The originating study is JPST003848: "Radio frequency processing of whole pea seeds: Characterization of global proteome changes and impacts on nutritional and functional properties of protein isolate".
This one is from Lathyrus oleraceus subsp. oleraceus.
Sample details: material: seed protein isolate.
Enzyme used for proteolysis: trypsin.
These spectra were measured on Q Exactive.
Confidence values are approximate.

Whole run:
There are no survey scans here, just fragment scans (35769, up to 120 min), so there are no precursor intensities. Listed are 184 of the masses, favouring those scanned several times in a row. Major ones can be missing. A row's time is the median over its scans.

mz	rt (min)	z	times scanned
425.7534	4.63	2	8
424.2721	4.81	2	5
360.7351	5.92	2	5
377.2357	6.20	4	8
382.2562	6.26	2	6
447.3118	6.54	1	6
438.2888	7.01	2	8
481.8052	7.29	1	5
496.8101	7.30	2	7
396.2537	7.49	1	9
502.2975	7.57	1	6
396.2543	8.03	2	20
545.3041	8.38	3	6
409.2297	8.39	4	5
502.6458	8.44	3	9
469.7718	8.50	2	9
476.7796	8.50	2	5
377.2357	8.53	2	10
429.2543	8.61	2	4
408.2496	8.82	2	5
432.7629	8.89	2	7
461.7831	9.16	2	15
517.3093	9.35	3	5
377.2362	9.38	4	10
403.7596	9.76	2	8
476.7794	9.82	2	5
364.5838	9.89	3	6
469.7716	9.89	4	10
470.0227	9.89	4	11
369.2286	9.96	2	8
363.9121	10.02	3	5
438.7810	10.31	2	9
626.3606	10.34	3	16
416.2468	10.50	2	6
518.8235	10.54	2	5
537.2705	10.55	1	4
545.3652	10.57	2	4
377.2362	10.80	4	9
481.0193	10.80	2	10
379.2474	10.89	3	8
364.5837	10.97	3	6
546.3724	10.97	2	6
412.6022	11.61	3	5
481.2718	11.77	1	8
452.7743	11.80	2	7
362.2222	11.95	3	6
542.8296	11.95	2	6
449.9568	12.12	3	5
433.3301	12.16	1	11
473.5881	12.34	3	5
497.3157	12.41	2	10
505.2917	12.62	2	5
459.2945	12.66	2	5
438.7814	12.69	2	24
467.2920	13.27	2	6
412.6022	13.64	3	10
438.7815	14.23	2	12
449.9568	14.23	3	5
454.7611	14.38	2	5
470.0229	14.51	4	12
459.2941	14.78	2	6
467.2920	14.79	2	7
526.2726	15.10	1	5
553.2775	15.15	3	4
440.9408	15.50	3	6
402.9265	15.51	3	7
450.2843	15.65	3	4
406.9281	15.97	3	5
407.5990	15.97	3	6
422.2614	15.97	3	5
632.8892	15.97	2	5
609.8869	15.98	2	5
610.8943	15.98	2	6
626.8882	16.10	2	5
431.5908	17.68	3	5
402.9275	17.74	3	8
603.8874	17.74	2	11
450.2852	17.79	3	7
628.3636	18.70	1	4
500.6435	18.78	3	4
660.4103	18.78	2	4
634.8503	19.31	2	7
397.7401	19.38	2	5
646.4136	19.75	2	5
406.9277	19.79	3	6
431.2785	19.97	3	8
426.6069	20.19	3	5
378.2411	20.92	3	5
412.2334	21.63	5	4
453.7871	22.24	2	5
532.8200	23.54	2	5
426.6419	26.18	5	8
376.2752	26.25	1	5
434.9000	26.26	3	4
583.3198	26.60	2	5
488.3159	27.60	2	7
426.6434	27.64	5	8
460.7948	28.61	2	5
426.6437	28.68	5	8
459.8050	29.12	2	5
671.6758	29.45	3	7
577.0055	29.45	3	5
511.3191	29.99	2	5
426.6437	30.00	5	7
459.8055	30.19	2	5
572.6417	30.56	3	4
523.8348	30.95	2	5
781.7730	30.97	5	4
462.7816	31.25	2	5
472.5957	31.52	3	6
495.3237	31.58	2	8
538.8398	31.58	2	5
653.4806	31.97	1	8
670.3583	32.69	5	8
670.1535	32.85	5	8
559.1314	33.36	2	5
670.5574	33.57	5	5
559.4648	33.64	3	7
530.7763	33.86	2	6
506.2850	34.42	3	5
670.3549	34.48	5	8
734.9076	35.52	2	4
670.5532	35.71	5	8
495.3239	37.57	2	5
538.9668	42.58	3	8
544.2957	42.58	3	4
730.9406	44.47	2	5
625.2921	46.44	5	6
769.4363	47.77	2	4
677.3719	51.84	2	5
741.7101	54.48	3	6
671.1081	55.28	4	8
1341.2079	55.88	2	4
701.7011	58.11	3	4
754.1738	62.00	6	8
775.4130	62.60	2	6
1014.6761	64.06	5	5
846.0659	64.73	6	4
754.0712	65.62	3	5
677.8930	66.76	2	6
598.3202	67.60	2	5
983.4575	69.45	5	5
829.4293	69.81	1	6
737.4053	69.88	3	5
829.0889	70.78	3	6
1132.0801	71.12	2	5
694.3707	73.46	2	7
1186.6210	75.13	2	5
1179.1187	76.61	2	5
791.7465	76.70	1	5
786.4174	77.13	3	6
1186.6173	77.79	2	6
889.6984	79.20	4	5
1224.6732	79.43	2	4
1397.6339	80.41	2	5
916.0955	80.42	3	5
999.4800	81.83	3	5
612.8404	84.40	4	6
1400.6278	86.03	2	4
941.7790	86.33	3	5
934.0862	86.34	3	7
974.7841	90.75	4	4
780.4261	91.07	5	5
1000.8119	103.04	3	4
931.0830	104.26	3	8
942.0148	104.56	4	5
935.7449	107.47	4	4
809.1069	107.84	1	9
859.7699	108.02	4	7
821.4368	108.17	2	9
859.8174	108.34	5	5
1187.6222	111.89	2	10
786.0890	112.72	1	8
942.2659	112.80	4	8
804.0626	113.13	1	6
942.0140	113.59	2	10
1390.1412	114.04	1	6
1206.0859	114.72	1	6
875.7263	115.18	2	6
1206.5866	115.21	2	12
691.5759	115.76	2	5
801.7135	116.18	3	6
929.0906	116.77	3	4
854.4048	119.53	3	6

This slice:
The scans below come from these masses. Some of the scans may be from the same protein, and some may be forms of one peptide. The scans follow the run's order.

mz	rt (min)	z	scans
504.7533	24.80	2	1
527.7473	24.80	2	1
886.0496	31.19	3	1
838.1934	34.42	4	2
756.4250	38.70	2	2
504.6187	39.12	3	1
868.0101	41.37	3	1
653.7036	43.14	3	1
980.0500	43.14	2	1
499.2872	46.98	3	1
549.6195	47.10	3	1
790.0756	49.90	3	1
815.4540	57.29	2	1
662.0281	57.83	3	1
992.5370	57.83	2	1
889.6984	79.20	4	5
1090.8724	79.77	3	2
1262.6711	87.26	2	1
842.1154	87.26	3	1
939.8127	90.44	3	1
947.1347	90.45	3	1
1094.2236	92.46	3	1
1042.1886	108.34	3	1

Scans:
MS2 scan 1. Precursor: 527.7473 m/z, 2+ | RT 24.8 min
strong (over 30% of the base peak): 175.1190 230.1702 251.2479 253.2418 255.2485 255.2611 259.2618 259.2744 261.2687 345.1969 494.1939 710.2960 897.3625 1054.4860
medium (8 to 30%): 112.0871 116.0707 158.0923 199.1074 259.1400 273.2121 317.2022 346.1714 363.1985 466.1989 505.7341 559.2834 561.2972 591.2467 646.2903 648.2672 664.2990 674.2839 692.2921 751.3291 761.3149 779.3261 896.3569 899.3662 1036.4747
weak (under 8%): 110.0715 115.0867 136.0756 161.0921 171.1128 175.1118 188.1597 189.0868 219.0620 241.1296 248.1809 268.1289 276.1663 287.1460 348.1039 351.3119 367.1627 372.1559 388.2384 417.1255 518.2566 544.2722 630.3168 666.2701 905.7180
First choice: [+229.1629]-DC[+45.9877]PTSTR
Match probability: 90%
Protein: Uncharacterized protein (KIW84_073946, A0A9D4VQJ5)
Explained peaks: [(112.0871, "immonium R-NH3"), (158.0923, "y1-NH3"), (175.1190, "y1"), (230.1702, "whole tag"), (259.1400, "y2-NH3"), (276.1663, "y2"), (317.2022, "a1"), (345.1969, "b1"), (346.1714, "y3-NH3"), (348.1039, "internal C[+45.9877]PT"), (363.1985, "y3"), (466.1989, "a2"), (494.1939, "b2"), (544.2722, "y5-NH3"), (561.2972, "y5"), (591.2467, "b3"), (664.2990, "a4"), (674.2839, "b4-H2O"), (692.2921, "b4"), (710.2960, "y6"), (751.3291, "a5"), (761.3149, "b5-H2O"), (779.3261, "b5"), (1054.4860, "precursor")]

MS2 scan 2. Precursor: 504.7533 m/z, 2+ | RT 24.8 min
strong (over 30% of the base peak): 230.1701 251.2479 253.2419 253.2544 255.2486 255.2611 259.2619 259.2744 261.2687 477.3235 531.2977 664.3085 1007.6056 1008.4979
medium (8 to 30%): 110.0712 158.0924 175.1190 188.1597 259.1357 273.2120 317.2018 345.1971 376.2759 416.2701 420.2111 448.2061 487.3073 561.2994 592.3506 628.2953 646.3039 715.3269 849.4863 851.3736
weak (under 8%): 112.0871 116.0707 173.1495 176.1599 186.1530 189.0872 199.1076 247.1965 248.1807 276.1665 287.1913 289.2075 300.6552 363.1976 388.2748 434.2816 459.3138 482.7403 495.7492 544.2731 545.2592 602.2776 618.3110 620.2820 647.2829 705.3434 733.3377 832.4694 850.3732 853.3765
Compared with scan 1, the neutral mass is about 45.99 Da lighter. The peaks in common include that scan's b1, y1, y2, y3 and y5. Moved by the same mass: that scan's b2 to 448.2061, b3 to 545.2592, b4 to 646.3039, b5 to 733.3377, y6 to 664.3085.
First choice: [+229.1629]-DCPTSTR
Match probability: 85%
Runners-up: anything else [15%]
Protein: Uncharacterized protein (KIW84_073946, A0A9D4VQJ5)
Explained peaks: [(112.0871, "immonium R-NH3"), (158.0924, "y1-NH3"), (175.1190, "y1"), (230.1701, "whole tag"), (276.1665, "y2"), (317.2018, "a1"), (345.1971, "b1"), (363.1976, "y3"), (420.2111, "a2"), (448.2061, "b2"), (495.7492, "precursor-H2O++"), (544.2731, "y5-NH3"), (545.2592, "b3"), (561.2994, "y5"), (618.3110, "a4"), (628.2953, "b4-H2O"), (646.3039, "b4"), (647.2829, "y6-NH3"), (664.3085, "y6"), (705.3434, "a5"), (715.3269, "b5-H2O"), (733.3377, "b5"), (1008.4979, "precursor")]

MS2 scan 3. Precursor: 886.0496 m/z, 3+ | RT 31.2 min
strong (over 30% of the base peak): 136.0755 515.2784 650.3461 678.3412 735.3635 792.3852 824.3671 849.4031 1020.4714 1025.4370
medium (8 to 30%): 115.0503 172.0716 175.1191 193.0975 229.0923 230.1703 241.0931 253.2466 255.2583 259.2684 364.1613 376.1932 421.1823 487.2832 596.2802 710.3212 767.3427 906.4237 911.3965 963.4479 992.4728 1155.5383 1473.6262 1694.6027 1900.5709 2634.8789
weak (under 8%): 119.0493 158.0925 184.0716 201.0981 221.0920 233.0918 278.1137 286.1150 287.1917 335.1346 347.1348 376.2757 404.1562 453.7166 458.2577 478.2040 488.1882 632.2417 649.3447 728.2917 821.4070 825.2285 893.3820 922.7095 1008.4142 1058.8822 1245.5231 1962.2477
First choice: [TMT6plex]-GGGGGYGGGGGGYGGGGGYNSGGGGGYGGSR
Match probability: 99%
Protein: Uncharacterized protein (KIW84_073946, A0A9D4VQJ5)
Explained peaks: [(115.0503, "internal GG"), (136.0755, "immonium Y"), (158.0925, "y1-NH3"), (172.0716, "internal GGG"), (175.1191, "y1"), (193.0975, "internal GY-CO"), (221.0920, "internal GY"), (229.0923, "internal GGGG"), (230.1703, "whole tag"), (278.1137, "internal YN"), (287.1917, "b1"), (335.1346, "internal GYN"), (376.1932, "y4"), (458.2577, "b4"), (487.2832, "a5"), (515.2784, "b5"), (596.2802, "y6"), (650.3461, "a6"), (678.3412, "b6"), (710.3212, "y8"), (735.3635, "b7"), (767.3427, "y9"), (792.3852, "b8"), (821.4070, "a9"), (824.3671, "y10"), (849.4031, "b9"), (893.3820, "y11-H2O"), (906.4237, "b10"), (911.3965, "y11"), (963.4479, "b11"), (992.4728, "a12"), (1008.4142, "y12-NH3"), (1020.4714, "b12"), (1025.4370, "y12"), (1245.5231, "y14")]

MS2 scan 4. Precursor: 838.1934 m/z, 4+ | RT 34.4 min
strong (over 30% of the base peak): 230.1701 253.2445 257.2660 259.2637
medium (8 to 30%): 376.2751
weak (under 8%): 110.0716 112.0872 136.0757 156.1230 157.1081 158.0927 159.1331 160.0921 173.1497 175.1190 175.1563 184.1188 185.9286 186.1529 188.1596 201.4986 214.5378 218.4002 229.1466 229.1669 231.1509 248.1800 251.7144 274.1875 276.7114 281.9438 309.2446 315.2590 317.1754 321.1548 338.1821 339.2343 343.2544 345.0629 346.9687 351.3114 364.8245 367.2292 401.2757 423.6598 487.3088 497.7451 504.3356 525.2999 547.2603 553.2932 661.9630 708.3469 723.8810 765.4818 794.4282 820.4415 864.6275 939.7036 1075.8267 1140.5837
First choice: no reliable match

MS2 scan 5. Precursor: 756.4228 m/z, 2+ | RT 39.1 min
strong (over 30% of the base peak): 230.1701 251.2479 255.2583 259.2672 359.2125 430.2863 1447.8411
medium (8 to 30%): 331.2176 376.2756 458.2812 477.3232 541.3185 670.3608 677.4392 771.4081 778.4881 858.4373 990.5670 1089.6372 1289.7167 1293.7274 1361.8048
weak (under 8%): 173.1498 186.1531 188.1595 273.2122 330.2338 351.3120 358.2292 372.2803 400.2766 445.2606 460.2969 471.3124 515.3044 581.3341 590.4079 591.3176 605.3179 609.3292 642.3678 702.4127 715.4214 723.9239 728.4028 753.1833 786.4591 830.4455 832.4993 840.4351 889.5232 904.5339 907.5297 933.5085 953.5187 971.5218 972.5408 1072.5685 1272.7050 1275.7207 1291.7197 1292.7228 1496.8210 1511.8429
First choice: [TMT6plex]-EVM[Oxidation]ETSLTK[TMT6plex]
Match probability: 99%
Protein: Glutaredoxin (KIW84_053388, A0A9D5AG68)
Explained peaks: [(230.1701, "whole tag"), (331.2176, "a1"), (359.2125, "b1"), (376.2756, "y1"), (430.2863, "a2"), (445.2606, "y6-H2O++"), (458.2812, "b2"), (460.2969, "y2-NH3"), (477.3232, "y2"), (541.3185, "b3-CH4SO"), (590.4079, "y3"), (605.3179, "b3"), (670.3608, "b4-CH4SO"), (677.4392, "y4"), (771.4081, "b5-CH4SO"), (778.4881, "y5"), (858.4373, "b6-CH4SO"), (889.5232, "y6-H2O"), (907.5297, "y6"), (971.5218, "b7-CH4SO"), (990.5670, "y7-CH4SO"), (1072.5685, "b8-CH4SO"), (1089.6372, "y8-CH4SO"), (1511.8429, "precursor")]

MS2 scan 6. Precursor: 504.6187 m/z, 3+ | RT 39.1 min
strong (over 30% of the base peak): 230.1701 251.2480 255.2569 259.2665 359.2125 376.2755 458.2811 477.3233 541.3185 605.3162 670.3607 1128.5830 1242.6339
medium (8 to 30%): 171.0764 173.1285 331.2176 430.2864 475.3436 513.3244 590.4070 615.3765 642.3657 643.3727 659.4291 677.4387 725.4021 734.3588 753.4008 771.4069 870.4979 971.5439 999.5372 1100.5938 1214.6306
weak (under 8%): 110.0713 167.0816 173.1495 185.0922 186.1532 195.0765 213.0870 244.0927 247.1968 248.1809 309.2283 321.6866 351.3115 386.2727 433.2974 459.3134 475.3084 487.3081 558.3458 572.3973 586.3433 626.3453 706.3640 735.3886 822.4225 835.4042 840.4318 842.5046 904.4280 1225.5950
The same neutral mass as scan 5, in a different charge state and at about the same time. Recurring here: that scan's b1, b2, b3, y1, y2, y3 and y4.
First choice: [TMT6plex]-EVM[Oxidation]ETSLTK[TMT6plex]
Match probability: 99%
Protein: Glutaredoxin (KIW84_053388, A0A9D5AG68)
Explained peaks: [(230.1701, "whole tag"), (331.2176, "a1"), (359.2125, "b1"), (376.2755, "y1"), (430.2864, "a2"), (458.2811, "b2"), (459.3134, "y2-H2O"), (477.3233, "y2"), (541.3185, "b3-CH4SO"), (572.3973, "y3-H2O"), (590.4070, "y3"), (605.3162, "b3"), (659.4291, "y4-H2O"), (670.3607, "b4-CH4SO"), (677.4387, "y4"), (706.3640, "a4"), (734.3588, "b4"), (771.4069, "b5-CH4SO"), (835.4042, "b5"), (904.4280, "b6-H2O")]

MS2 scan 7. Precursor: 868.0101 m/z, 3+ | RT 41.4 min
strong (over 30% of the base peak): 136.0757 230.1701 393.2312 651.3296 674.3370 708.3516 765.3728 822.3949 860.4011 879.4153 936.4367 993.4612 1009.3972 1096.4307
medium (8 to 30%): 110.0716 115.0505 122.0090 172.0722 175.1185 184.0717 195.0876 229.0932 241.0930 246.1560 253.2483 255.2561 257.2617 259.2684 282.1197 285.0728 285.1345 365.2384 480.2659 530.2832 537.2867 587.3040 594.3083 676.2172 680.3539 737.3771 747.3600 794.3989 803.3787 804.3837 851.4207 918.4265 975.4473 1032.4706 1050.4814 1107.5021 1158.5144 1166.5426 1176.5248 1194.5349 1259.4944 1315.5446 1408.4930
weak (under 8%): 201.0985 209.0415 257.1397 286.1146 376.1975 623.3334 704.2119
First choice: [+229.1629]-YSGGGGGGGGGGGSC[+45.9877]YSC[+45.9877]GESGHFAR
Match probability: 90%
Protein: Uncharacterized protein (KIW84_073946, A0A9D4VQJ5)
Explained peaks: [(110.0716, "immonium H"), (115.0505, "internal GG"), (136.0757, "immonium Y"), (172.0722, "internal GGG"), (175.1185, "y1"), (195.0876, "internal GH"), (229.0932, "internal GGGG"), (230.1701, "whole tag"), (246.1560, "y2"), (257.1397, "internal HF-CO"), (282.1197, "internal SGH"), (285.1345, "internal HF"), (365.2384, "a1"), (376.1975, "y3-NH3"), (393.2312, "b1"), (480.2659, "b2"), (530.2832, "y4"), (537.2867, "b3"), (587.3040, "y5"), (594.3083, "b4"), (623.3334, "a5"), (651.3296, "b5"), (674.3370, "y6"), (680.3539, "a6"), (708.3516, "b6"), (737.3771, "a7"), (747.3600, "b7-H2O"), (765.3728, "b7"), (794.3989, "a8"), (803.3787, "y7"), (804.3837, "b8-H2O"), (822.3949, "b8"), (851.4207, "a9"), (860.4011, "y8"), (879.4153, "b9"), (918.4265, "b10-H2O"), (936.4367, "b10"), (975.4473, "b11-H2O"), (993.4612, "b11"), (1009.3972, "y9"), (1032.4706, "b12-H2O"), (1050.4814, "b12"), (1096.4307, "y10"), (1107.5021, "b13"), (1166.5426, "a14"), (1176.5248, "b14-H2O"), (1194.5349, "b14"), (1259.4944, "y11"), (1408.4930, "y12")]

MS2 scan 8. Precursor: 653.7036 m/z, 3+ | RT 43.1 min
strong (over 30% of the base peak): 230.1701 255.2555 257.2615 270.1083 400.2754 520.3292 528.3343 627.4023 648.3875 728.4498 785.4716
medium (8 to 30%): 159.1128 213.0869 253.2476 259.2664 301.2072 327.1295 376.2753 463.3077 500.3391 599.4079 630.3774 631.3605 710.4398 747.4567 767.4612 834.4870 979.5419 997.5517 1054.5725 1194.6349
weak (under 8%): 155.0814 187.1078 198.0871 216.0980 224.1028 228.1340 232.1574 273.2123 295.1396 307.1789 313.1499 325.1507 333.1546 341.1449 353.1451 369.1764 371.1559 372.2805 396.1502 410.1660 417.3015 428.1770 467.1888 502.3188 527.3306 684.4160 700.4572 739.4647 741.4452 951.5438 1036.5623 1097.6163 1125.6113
First choice: [TMT6plex]-AVQVTGPDGASVQGSK[TMT6plex]
Match probability: 99%
Protein: Uncharacterized protein (KIW84_073946, A0A9D4VQJ5)
Explained peaks: [(155.0814, "internal GP"), (159.1128, "internal SV-CO"), (187.1078, "internal SV"), (198.0871, "internal GAS-H2O"), (213.0869, "internal PD"), (216.0980, "internal GAS"), (228.1340, "internal VQ"), (230.1701, "whole tag"), (232.1574, "y2++"), (270.1083, "internal GPD"), (273.2123, "a1"), (301.2072, "b1"), (327.1295, "internal GPDG"), (341.1449, "internal PDGA"), (371.1559, "internal TGPD"), (372.2805, "a2"), (376.2753, "y1"), (400.2754, "b2"), (428.1770, "internal PDGAS"), (463.3077, "y2"), (500.3391, "a3"), (502.3188, "y3-H2O"), (520.3292, "y3"), (528.3343, "b3"), (599.4079, "a4"), (627.4023, "b4"), (630.3774, "y4-H2O"), (631.3605, "y4-NH3"), (648.3875, "y4"), (700.4572, "a5"), (710.4398, "b5-H2O"), (728.4498, "b5"), (747.4567, "y5"), (767.4612, "b6-H2O"), (785.4716, "b6"), (834.4870, "y6"), (979.5419, "b8-H2O"), (997.5517, "b8"), (1036.5623, "b9-H2O"), (1054.5725, "b9"), (1097.6163, "a10"), (1125.6113, "b10"), (1194.6349, "b11-H2O")]

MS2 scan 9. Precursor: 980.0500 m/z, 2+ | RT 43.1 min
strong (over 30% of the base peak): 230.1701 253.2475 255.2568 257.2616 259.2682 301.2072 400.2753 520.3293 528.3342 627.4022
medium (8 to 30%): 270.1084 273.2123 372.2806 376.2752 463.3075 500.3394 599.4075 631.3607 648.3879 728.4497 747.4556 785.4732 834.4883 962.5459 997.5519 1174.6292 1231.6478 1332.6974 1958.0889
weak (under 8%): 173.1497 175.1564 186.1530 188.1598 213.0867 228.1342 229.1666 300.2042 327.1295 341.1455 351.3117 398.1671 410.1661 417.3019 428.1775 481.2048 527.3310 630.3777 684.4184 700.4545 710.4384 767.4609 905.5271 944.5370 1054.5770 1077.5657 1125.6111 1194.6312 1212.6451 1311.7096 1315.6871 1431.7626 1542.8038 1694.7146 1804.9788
Same neutral mass as scan 8, in a different charge state and at about the same time. Recurring here: that scan's b9, b10, y1, y2, y3, y4, y5 and y6.
First choice: [TMT6plex]-AVQVTGPDGASVQGSK[TMT6plex]
Match probability: 99%
Protein: Uncharacterized protein (KIW84_073946, A0A9D4VQJ5)
Explained peaks: [(213.0867, "internal PD"), (228.1342, "internal VQ"), (230.1701, "whole tag"), (270.1084, "internal GPD"), (273.2123, "a1"), (301.2072, "b1"), (327.1295, "internal GPDG"), (341.1455, "internal PDGA"), (372.2806, "a2"), (376.2752, "y1"), (400.2753, "b2"), (428.1775, "internal PDGAS"), (463.3075, "y2"), (500.3394, "a3"), (520.3293, "y3"), (528.3342, "b3"), (599.4075, "a4"), (627.4022, "b4"), (630.3777, "y4-H2O"), (631.3607, "y4-NH3"), (648.3879, "y4"), (700.4545, "a5"), (710.4384, "b5-H2O"), (728.4497, "b5"), (747.4556, "y5"), (767.4609, "b6-H2O"), (785.4732, "b6"), (834.4883, "y6"), (905.5271, "y7"), (944.5370, "y8-H2O"), (962.5459, "y8"), (997.5519, "b8"), (1054.5770, "b9"), (1077.5657, "y9"), (1125.6111, "b10"), (1174.6292, "y10"), (1194.6312, "b11-H2O"), (1212.6451, "b11"), (1231.6478, "y11"), (1311.7096, "b12"), (1332.6974, "y12"), (1431.7626, "y13"), (1542.8038, "y14-NH3")]

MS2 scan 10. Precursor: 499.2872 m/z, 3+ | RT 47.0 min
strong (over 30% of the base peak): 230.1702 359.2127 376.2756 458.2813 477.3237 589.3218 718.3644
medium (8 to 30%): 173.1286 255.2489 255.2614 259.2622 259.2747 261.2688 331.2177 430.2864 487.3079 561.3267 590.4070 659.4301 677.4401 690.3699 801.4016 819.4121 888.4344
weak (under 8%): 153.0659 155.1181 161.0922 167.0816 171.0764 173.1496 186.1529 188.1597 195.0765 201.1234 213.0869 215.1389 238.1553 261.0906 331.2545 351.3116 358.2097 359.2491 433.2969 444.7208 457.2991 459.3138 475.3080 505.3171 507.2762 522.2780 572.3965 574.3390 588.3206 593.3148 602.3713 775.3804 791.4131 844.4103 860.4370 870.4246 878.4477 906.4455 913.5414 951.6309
Compared with scan 5, this peptide measures about 15.99 Da lighter. The peaks in common include that scan's b1, b2, y1, y2, y3 and y4. Moved by the same mass: scan 5's b3 to 589.3218.
First choice: [TMT6plex]-EVMETSLTK[TMT6plex]
Match probability: 99%
Protein: Glutaredoxin (KIW84_053388, A0A9D5AG68)
Explained peaks: [(173.1286, "internal SL-CO"), (201.1234, "internal SL"), (215.1389, "internal LT"), (230.1702, "whole tag"), (261.0906, "internal ME"), (331.2177, "a1"), (359.2127, "b1"), (359.2491, "y1-NH3"), (376.2756, "y1"), (430.2864, "a2"), (458.2813, "b2"), (459.3138, "y2-H2O"), (477.3237, "y2"), (561.3267, "a3"), (572.3965, "y3-H2O"), (589.3218, "b3"), (590.4070, "y3"), (659.4301, "y4-H2O"), (677.4401, "y4"), (690.3699, "a4"), (718.3644, "b4"), (791.4131, "a5"), (801.4016, "b5-H2O"), (819.4121, "b5"), (878.4477, "a6"), (888.4344, "b6-H2O"), (906.4455, "b6")]

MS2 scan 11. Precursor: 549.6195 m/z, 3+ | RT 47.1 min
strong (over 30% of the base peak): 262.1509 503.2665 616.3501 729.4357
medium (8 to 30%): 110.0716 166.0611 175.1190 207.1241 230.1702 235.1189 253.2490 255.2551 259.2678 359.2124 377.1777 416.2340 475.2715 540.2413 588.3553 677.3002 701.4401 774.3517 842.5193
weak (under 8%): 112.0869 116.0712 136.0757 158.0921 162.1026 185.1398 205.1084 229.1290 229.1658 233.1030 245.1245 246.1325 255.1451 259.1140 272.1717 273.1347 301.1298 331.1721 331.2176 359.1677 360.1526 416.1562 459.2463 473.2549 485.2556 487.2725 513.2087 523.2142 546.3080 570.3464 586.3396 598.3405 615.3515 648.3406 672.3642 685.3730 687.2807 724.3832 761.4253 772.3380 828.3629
First choice: unassigned

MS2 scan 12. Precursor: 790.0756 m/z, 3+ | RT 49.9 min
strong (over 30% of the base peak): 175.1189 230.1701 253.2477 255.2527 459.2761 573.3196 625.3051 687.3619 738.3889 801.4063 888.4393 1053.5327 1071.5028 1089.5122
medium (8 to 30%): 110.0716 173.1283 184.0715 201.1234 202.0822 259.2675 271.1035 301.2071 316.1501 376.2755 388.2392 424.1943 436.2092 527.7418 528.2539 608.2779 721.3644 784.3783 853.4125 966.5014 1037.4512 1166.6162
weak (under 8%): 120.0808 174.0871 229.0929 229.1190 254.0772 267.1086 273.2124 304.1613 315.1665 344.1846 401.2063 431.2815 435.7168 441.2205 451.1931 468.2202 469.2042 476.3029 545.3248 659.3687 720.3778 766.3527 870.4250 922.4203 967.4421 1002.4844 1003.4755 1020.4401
First choice: [TMT6plex]-ASANNNSNSLLSLDLPSHER
Match probability: 99%
Protein: Uncharacterized protein (KIW84_057455, A0A9D4X3C7)
Explained peaks: [(110.0716, "immonium H"), (173.1283, "internal SL-CO"), (174.0871, "internal NS-CO"), (175.1189, "y1"), (184.0715, "internal NS-H2O"), (201.1234, "internal SL"), (202.0822, "internal NS"), (229.0929, "internal NN"), (229.1190, "internal LD"), (230.1701, "whole tag"), (267.1086, "internal HE"), (273.2124, "a1"), (301.2071, "b1"), (304.1613, "y2"), (315.1665, "internal NSL"), (316.1501, "internal SLD"), (388.2392, "b2"), (424.1943, "y3-NH3"), (431.2815, "a3"), (441.2205, "y3"), (451.1931, "internal PSHE"), (459.2761, "b3"), (528.2539, "y4"), (545.3248, "a4"), (573.3196, "b4"), (608.2779, "y5-NH3"), (625.3051, "y5"), (659.3687, "a5"), (687.3619, "b5"), (720.3778, "y6-H2O"), (721.3644, "y6-NH3"), (738.3889, "y6"), (784.3783, "b6-NH3"), (801.4063, "b6"), (853.4125, "y7"), (870.4250, "b7-H2O"), (888.4393, "b7"), (966.5014, "y8"), (1002.4844, "b8"), (1053.5327, "y9"), (1071.5028, "b9-H2O"), (1089.5122, "b9"), (1166.6162, "y10")]

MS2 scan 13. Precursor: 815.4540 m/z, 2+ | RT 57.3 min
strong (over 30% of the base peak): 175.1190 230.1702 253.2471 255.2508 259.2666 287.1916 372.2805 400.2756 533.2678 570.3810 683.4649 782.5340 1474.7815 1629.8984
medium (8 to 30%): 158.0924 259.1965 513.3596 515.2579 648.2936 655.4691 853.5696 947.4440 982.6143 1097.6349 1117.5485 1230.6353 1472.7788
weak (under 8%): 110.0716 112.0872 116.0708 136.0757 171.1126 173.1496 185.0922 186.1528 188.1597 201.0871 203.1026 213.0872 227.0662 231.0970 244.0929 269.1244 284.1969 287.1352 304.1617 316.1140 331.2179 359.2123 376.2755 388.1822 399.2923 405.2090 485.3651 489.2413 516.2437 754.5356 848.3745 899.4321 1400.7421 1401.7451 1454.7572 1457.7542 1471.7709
First choice: [TMT6plex]-GIIGLVAEDQTER
Match probability: 75%
Runners-up: anything else [25%]
Explained peaks: [(112.0872, "immonium R-NH3"), (158.0924, "y1-NH3"), (171.1126, "internal IG"), (175.1190, "y1"), (201.0871, "internal AE"), (203.1026, "internal TE-CO"), (213.0872, "internal TE-H2O"), (230.1702, "whole tag"), (231.0970, "internal TE"), (244.0929, "internal DQ"), (259.1965, "a1"), (284.1969, "internal IIG"), (287.1352, "y2-NH3"), (287.1916, "b1"), (304.1617, "y2"), (316.1140, "internal AED"), (372.2805, "a2"), (388.1822, "y3-NH3"), (400.2756, "b2"), (405.2090, "y3"), (485.3651, "a3"), (513.3596, "b3"), (515.2579, "y4-H2O"), (516.2437, "y4-NH3"), (533.2678, "y4"), (570.3810, "b4"), (648.2936, "y5"), (655.4691, "a5"), (683.4649, "b5"), (754.5356, "a6"), (782.5340, "b6"), (848.3745, "y7"), (853.5696, "b7"), (947.4440, "y8"), (982.6143, "b8"), (1097.6349, "b9"), (1117.5485, "y10"), (1230.6353, "y11"), (1629.8984, "precursor")]

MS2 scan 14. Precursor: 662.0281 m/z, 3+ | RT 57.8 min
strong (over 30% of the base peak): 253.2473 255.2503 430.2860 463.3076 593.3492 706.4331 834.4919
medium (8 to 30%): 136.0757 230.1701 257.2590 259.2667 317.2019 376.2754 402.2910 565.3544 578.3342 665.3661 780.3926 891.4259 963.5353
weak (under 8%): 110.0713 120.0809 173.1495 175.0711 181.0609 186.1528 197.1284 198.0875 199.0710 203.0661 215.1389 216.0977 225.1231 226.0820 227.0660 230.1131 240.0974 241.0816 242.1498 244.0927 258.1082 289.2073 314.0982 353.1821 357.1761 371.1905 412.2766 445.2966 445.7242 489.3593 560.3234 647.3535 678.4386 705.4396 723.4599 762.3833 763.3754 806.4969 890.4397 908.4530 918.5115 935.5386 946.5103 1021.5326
First choice: [TMT6plex]-SIYLQELQDSDSK[TMT6plex]
Match probability: 99%
Protein: Uncharacterized protein (KIW84_057455, A0A9D4X3C7)
Explained peaks: [(136.0757, "immonium Y"), (175.0711, "internal DS-CO"), (203.0661, "internal DS"), (216.0977, "internal QD-CO"), (230.1131, "internal QE-CO"), (230.1701, "whole tag"), (240.0974, "internal QE-H2O"), (242.1498, "internal LQ"), (244.0927, "internal QD"), (258.1082, "internal QE"), (289.2073, "a1"), (317.2019, "b1"), (353.1821, "internal LQE-H2O"), (357.1761, "internal LQD"), (371.1905, "internal LQE"), (376.2754, "y1"), (402.2910, "a2"), (412.2766, "b2-H2O"), (430.2860, "b2"), (445.2966, "y2-H2O"), (445.7242, "y6-H2O++"), (463.3076, "y2"), (560.3234, "y3-H2O"), (565.3544, "a3"), (578.3342, "y3"), (593.3492, "b3"), (647.3535, "y4-H2O"), (665.3661, "y4"), (678.4386, "a4"), (706.4331, "b4"), (762.3833, "y5-H2O"), (780.3926, "y5"), (806.4969, "a5"), (834.4919, "b5"), (890.4397, "y6-H2O"), (891.4259, "y6-NH3"), (908.4530, "y6"), (935.5386, "a6"), (946.5103, "b6-NH3"), (963.5353, "b6"), (1021.5326, "y7")]

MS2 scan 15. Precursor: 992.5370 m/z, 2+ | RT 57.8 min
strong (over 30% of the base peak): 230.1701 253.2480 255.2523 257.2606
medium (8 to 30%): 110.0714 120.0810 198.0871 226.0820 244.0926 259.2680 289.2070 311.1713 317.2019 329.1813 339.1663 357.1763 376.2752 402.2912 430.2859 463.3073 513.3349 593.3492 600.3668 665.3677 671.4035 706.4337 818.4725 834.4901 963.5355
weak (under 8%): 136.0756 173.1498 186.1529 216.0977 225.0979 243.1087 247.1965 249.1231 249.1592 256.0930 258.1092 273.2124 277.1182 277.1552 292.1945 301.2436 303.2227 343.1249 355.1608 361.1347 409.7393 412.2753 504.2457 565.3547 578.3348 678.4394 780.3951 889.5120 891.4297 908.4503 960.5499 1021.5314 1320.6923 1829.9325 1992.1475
The same neutral mass as scan 14, in a different charge state and at about the same time. Recurring here: that scan's b6, y1, y2, y3, y4, y5, y6 and y7.
First choice: [TMT6plex]-SIYLQELQDSDSK[TMT6plex]
Match probability: 99%
Protein: Uncharacterized protein (KIW84_057455, A0A9D4X3C7)
Explained peaks: [(136.0756, "immonium Y"), (230.1701, "whole tag"), (289.2070, "a1"), (317.2019, "b1"), (357.1763, "internal LQD"), (376.2752, "y1"), (402.2912, "a2"), (412.2753, "b2-H2O"), (430.2859, "b2"), (463.3073, "y2"), (565.3547, "a3"), (578.3348, "y3"), (593.3492, "b3"), (665.3677, "y4"), (678.4394, "a4"), (706.4337, "b4"), (780.3951, "y5"), (834.4901, "b5"), (891.4297, "y6-NH3"), (908.4503, "y6"), (963.5355, "b6"), (1021.5314, "y7")]

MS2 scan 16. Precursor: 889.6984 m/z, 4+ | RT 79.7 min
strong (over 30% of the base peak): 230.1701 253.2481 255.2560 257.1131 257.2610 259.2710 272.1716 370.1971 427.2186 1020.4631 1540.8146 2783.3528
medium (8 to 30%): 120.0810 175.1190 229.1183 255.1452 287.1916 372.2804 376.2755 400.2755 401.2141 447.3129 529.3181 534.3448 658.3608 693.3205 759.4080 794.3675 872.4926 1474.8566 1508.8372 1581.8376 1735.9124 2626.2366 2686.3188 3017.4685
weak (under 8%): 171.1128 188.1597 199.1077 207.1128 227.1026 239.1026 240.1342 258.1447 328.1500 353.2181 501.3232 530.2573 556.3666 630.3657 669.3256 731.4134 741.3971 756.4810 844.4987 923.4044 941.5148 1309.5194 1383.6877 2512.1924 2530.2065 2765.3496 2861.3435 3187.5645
First choice: unassigned

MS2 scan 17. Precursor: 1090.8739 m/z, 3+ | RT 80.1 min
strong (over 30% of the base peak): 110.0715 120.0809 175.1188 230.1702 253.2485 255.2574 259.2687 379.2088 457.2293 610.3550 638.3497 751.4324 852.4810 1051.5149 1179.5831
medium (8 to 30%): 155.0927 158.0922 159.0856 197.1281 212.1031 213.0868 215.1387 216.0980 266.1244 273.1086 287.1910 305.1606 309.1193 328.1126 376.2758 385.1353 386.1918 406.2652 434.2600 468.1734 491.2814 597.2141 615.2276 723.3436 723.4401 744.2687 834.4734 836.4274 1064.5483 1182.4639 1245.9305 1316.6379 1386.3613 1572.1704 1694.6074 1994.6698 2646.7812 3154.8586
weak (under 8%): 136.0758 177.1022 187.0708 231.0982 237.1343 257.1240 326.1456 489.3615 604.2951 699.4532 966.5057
First choice: [TMT6plex]-GFGFITPDDGTEELFVHQSQIQTDGFR
Match probability: 99%
Protein: Uncharacterized protein (KIW84_073946, A0A9D4VQJ5)
Explained peaks: [(110.0715, "immonium H"), (120.0809, "immonium F"), (158.0922, "y1-NH3"), (175.1188, "y1"), (197.1281, "internal IT-H2O"), (213.0868, "internal PD"), (215.1387, "internal IT"), (216.0980, "internal QS"), (230.1702, "whole tag"), (231.0982, "internal TE"), (237.1343, "internal VH"), (266.1244, "internal HQ"), (287.1910, "b1"), (305.1606, "y2-NH3"), (328.1126, "internal PDD"), (379.2088, "y3"), (385.1353, "internal PDDG"), (406.2652, "a2"), (434.2600, "b2"), (491.2814, "b3"), (610.3550, "a4"), (615.2276, "internal PDDGTE"), (638.3497, "b4"), (723.3436, "y6"), (723.4401, "a5"), (751.4324, "b5"), (834.4734, "b6-H2O"), (836.4274, "y7"), (852.4810, "b6"), (1051.5149, "y9"), (1179.5831, "b9"), (1316.6379, "y11")]

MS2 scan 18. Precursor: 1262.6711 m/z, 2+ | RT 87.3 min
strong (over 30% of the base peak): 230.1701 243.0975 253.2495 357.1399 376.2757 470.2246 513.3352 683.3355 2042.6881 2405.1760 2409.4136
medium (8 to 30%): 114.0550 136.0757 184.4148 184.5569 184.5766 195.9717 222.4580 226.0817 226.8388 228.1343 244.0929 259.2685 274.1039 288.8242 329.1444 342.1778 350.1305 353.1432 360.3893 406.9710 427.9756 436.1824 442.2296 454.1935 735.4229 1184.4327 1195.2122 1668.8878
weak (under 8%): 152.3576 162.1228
First choice: [Acetyl]-AENLNVLADALSQPSGEFLHK[TMT6plex]
Match probability: 90%
Protein: Auxin transport protein BIG (KIW84_036161, A0A9D4Y3L3)
Explained peaks: [(114.0550, "b1"), (230.1701, "whole tag"), (243.0975, "b2"), (274.1039, "internal SGE"), (329.1444, "a3"), (342.1778, "internal NLN"), (357.1399, "b3"), (376.2757, "y1"), (442.2296, "a4"), (470.2246, "b4"), (513.3352, "y2"), (683.3355, "b6")]

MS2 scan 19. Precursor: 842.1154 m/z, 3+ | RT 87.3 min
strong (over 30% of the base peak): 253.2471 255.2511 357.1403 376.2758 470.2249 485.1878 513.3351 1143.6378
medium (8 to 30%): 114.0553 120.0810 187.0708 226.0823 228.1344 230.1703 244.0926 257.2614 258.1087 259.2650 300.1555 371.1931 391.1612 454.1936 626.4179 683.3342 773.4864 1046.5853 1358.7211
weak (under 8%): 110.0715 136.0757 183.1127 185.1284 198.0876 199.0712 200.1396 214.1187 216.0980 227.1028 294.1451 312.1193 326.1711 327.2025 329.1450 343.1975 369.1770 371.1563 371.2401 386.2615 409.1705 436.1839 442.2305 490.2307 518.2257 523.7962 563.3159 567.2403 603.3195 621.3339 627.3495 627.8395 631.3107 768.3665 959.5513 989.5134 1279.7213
Same neutral mass as scan 18, in a different charge state and at about the same time. Recurring here: that scan's b1, b3, b4, b6, y1 and y2.
First choice: [Acetyl]-AENLNVLADALSQPSGEFLHK[TMT6plex]
Match probability: 99%
Protein: Auxin transport protein BIG (KIW84_036161, A0A9D4Y3L3)
Explained peaks: [(110.0715, "immonium H"), (114.0553, "b1"), (120.0810, "immonium F"), (185.1284, "internal LA"), (187.0708, "internal AD"), (198.0876, "internal SQ-H2O"), (200.1396, "internal NL-CO"), (214.1187, "internal NV"), (216.0980, "internal SQ"), (226.0823, "internal EN-H2O"), (228.1344, "internal NL"), (230.1703, "whole tag"), (244.0926, "internal EN"), (258.1087, "internal ADA"), (300.1555, "internal LAD"), (327.2025, "internal LNV"), (329.1450, "a3"), (357.1403, "b3"), (371.1563, "internal PSGE"), (371.1931, "internal LADA"), (376.2758, "y1"), (442.2305, "a4"), (470.2249, "b4"), (513.3351, "y2"), (518.2257, "internal PSGEF"), (523.7962, "y7++"), (563.3159, "y8-H2O++"), (567.2403, "b5-NH3"), (626.4179, "y3"), (627.3495, "y9-H2O++"), (627.8395, "y9-NH3++"), (631.3107, "internal PSGEFL"), (683.3342, "b6"), (773.4864, "y4"), (959.5513, "y6"), (1046.5853, "y7"), (1143.6378, "y8"), (1358.7211, "y10")]

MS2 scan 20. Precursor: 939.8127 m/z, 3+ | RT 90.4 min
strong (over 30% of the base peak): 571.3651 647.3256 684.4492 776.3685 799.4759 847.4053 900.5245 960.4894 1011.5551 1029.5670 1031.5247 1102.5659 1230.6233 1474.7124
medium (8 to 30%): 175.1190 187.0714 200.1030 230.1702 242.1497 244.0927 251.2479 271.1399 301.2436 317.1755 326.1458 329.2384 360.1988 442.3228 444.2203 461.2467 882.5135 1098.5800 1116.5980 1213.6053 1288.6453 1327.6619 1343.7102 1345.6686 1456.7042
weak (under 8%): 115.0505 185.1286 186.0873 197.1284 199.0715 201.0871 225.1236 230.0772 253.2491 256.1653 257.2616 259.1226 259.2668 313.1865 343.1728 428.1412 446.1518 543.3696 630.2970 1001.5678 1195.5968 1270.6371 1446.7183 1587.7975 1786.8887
First choice: [TMT6plex]-VLELDTESDGGEIQAALAEWTGQR
Match probability: 99%
Protein: Glutaredoxin (KIW84_053388, A0A9D5AG68)
Explained peaks: [(115.0505, "internal GG"), (175.1190, "y1"), (185.1286, "internal AL"), (186.0873, "internal GQ"), (187.0714, "internal GE"), (200.1030, "internal QA"), (201.0871, "internal AE"), (230.0772, "internal DGG"), (230.1702, "whole tag"), (242.1497, "internal IQ"), (244.0927, "internal GGE"), (256.1653, "internal AAL"), (271.1399, "internal QAA"), (301.2436, "a1"), (313.1865, "internal IQA"), (329.2384, "b1"), (343.1728, "y3-NH3"), (360.1988, "y3"), (442.3228, "b2"), (444.2203, "y4-NH3"), (461.2467, "y4"), (543.3696, "a3"), (571.3651, "b3"), (630.2970, "y5-NH3"), (647.3256, "y5"), (684.4492, "b4"), (776.3685, "y6"), (799.4759, "b5"), (847.4053, "y7"), (882.5135, "b6-H2O"), (900.5245, "b6"), (960.4894, "y8"), (1001.5678, "a7"), (1011.5551, "b7-H2O"), (1029.5670, "b7"), (1031.5247, "y9"), (1098.5800, "b8-H2O"), (1102.5659, "y10"), (1116.5980, "b8"), (1213.6053, "b9-H2O"), (1230.6233, "y11"), (1270.6371, "b10-H2O"), (1288.6453, "b10"), (1327.6619, "b11-H2O"), (1343.7102, "y12"), (1345.6686, "b11"), (1446.7183, "a12"), (1456.7042, "b12-H2O"), (1474.7124, "b12"), (1587.7975, "b13"), (1786.8887, "b15")]

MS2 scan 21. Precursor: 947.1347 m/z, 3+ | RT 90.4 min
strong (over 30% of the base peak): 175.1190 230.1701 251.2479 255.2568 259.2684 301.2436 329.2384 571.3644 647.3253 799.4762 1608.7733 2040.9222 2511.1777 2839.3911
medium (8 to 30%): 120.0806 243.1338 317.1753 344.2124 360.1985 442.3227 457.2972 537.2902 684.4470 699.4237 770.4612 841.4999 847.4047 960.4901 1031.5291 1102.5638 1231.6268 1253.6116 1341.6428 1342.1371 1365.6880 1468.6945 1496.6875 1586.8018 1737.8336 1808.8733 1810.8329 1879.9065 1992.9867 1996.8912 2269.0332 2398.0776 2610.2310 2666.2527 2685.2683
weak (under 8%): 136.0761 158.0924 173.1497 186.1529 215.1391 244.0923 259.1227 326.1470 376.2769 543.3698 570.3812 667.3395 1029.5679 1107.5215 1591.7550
Against scan 20, this peptide measures about 21.97 Da heavier. Recurring here: that scan's b7, y1, y3, y5, y7, y8, y9 and y10. Shifted by that mass: that scan's b12 to 1496.6875, b15 to 1808.8733.
First choice: [TMT6plex]-VLELDTESDGGEIQAALAEWTGQR plus a sodium ion in place of a proton (+21.982 Da), site not determined
Match probability: 90%
Protein: Glutaredoxin (KIW84_053388, A0A9D5AG68)
Explained peaks: [(158.0924, "y1-NH3"), (175.1190, "y1"), (215.1391, "internal LE-CO"), (230.1701, "whole tag"), (243.1338, "internal LE"), (301.2436, "a1"), (329.2384, "b1"), (360.1985, "y3"), (442.3227, "b2"), (543.3698, "a3"), (571.3644, "b3"), (647.3253, "y5"), (684.4470, "b4"), (799.4762, "b5"), (847.4047, "y7"), (960.4901, "y8"), (1029.5679, "b7"), (1031.5291, "y9"), (1102.5638, "y10"), (1231.6268, "b9"), (1468.6945, "a12"), (1496.6875, "b12"), (1591.7550, "b13-H2O"), (1608.7733, "y15"), (1737.8336, "b14"), (1808.8733, "b15"), (1810.8329, "y17"), (1879.9065, "b16"), (1992.9867, "b17"), (2040.9222, "y19"), (2269.0332, "y21"), (2398.0776, "y22"), (2511.1777, "y23"), (2839.3911, "precursor")]

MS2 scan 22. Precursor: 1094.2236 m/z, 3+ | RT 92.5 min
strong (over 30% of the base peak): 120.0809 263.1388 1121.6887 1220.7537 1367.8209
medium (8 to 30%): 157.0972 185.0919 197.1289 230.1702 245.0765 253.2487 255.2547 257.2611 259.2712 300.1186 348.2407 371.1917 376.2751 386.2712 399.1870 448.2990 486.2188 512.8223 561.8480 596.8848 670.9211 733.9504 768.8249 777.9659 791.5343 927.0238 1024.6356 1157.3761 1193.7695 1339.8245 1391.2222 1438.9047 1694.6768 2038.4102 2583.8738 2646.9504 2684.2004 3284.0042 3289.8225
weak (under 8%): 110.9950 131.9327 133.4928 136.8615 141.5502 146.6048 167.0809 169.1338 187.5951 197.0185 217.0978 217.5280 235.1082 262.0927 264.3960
First choice: [TMT6plex]-RVPILSEPVFVSPSDVVESDEDFSASPF
Match probability: 90%
Protein: Inosine-5'-monophosphate dehydrogenase (KIW84_032991, A0A9D4XX99)
Explained peaks: [(120.0809, "immonium F"), (157.0972, "internal SP-CO"), (167.0809, "internal SP-H2O"), (169.1338, "internal VP-CO"), (185.0919, "internal SP"), (197.1289, "internal VP"), (217.0978, "internal FS-H2O"), (230.1702, "whole tag"), (235.1082, "internal FS"), (245.0765, "internal DE"), (263.1388, "y2"), (300.1186, "internal PSD"), (348.2407, "b4++"), (371.1917, "internal VSPS"), (386.2712, "b1"), (399.1870, "internal PSDV"), (448.2990, "b6++"), (512.8223, "b7++"), (733.9504, "b11++"), (791.5343, "b5-NH3"), (927.0238, "b15++"), (1024.6356, "b7"), (1121.6887, "b8"), (1220.7537, "b9"), (1339.8245, "a10"), (1367.8209, "b10")]

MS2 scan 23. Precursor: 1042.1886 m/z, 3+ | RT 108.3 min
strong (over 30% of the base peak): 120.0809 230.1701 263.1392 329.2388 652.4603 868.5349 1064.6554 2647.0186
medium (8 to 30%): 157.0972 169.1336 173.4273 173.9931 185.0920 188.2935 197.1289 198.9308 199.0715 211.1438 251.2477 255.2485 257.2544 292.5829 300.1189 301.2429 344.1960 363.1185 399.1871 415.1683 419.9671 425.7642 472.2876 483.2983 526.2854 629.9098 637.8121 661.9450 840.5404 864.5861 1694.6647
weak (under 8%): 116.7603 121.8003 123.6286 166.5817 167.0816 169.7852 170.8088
Compared with scan 22, the neutral mass is about 156.11 Da lighter. Shared peaks include scan 22's y2. Moved by the same mass: that scan's b7 to 868.5349 (b6 here), b9 to 1064.6554 (b8 here).
First choice: [TMT6plex]-VPILSEPVFVSPSDVVESDEDFSASPF
Match probability: 60%
Runners-up: anything else [40%]
Protein: Inosine-5'-monophosphate dehydrogenase (KIW84_032991, A0A9D4XX99), if the peptide is right
Explained peaks: [(120.0809, "immonium F"), (157.0972, "internal SP-CO"), (167.0816, "internal SP-H2O"), (169.1336, "internal PV-CO"), (185.0920, "internal SP"), (197.1289, "internal PV"), (211.1438, "internal PI"), (230.1701, "whole tag"), (263.1392, "y2"), (300.1189, "internal PSD"), (301.2429, "a1"), (329.2388, "b1"), (344.1960, "internal PVF"), (399.1871, "internal PSDV"), (652.4603, "b4"), (840.5404, "a6"), (868.5349, "b6"), (1064.6554, "b8")]

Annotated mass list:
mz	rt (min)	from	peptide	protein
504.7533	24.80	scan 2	[+229.1629]-DCPTSTR	Uncharacterized protein (A0A9D4VQJ5)
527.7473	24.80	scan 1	[+229.1629]-DC[+45.9877]PTSTR	Uncharacterized protein (A0A9D4VQJ5)
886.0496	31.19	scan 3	[TMT6plex]-GGGGGYGGGGGGYGGGGGYNSGGGGGYGGSR	Uncharacterized protein (A0A9D4VQJ5)
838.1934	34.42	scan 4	unknown	-
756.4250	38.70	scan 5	[TMT6plex]-EVM[Oxidation]ETSLTK[TMT6plex]	Glutaredoxin (A0A9D5AG68)
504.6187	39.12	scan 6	[TMT6plex]-EVM[Oxidation]ETSLTK[TMT6plex]	Glutaredoxin (A0A9D5AG68)
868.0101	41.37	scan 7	[+229.1629]-YSGGGGGGGGGGGSC[+45.9877]YSC[+45.9877]GESGHFAR	Uncharacterized protein (A0A9D4VQJ5)
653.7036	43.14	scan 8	[TMT6plex]-AVQVTGPDGASVQGSK[TMT6plex]	Uncharacterized protein (A0A9D4VQJ5)
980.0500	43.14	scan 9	[TMT6plex]-AVQVTGPDGASVQGSK[TMT6plex]	Uncharacterized protein (A0A9D4VQJ5)
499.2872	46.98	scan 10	[TMT6plex]-EVMETSLTK[TMT6plex]	Glutaredoxin (A0A9D5AG68)
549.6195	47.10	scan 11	unknown	-
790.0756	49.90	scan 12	[TMT6plex]-ASANNNSNSLLSLDLPSHER	Uncharacterized protein (A0A9D4X3C7)
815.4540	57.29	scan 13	[TMT6plex]-GIIGLVAEDQTER (uncertain)	-
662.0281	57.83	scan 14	[TMT6plex]-SIYLQELQDSDSK[TMT6plex]	Uncharacterized protein (A0A9D4X3C7)
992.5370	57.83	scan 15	[TMT6plex]-SIYLQELQDSDSK[TMT6plex]	Uncharacterized protein (A0A9D4X3C7)
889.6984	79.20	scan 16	unknown	-
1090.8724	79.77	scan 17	[TMT6plex]-GFGFITPDDGTEELFVHQSQIQTDGFR	Uncharacterized protein (A0A9D4VQJ5)
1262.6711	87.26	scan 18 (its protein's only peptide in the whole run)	[Acetyl]-AENLNVLADALSQPSGEFLHK[TMT6plex]	Auxin transport protein BIG (A0A9D4Y3L3) (rests on one peptide)
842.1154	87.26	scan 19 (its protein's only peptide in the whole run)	[Acetyl]-AENLNVLADALSQPSGEFLHK[TMT6plex]	Auxin transport protein BIG (A0A9D4Y3L3) (rests on one peptide)
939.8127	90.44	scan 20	[TMT6plex]-VLELDTESDGGEIQAALAEWTGQR	Glutaredoxin (A0A9D5AG68)
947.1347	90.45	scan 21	[TMT6plex]-VLELDTESDGGEIQAALAEWTGQR, carrying a sodium ion in place of a proton (+21.982 Da) at an undetermined site	Glutaredoxin (A0A9D5AG68)
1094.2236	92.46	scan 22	[TMT6plex]-RVPILSEPVFVSPSDVVESDEDFSASPF	Inosine-5'-monophosphate dehydrogenase (A0A9D4XX99)
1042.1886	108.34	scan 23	[TMT6plex]-VPILSEPVFVSPSDVVESDEDFSASPF (uncertain)	Inosine-5'-monophosphate dehydrogenase (A0A9D4XX99), if the peptide is right

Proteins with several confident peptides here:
- Scans 1, 2, 3, 7, 8, 9 and 17: 5 peptides of Uncharacterized protein (KIW84_073946, A0A9D4VQJ5). These scans cover residues 17-43, 65-80, 82-112 and 175-207 of its 207 residues.
- Scans 5, 6, 10, 20 and 21: 2 peptides of Glutaredoxin (KIW84_053388, A0A9D5AG68). These scans cover residues 15-23 and 60-83 of its 127 residues.
- Scans 12, 14 and 15: 2 peptides of Uncharacterized protein (KIW84_057455, A0A9D4X3C7). These scans cover residues 187-206 and 217-229 of its 269 residues.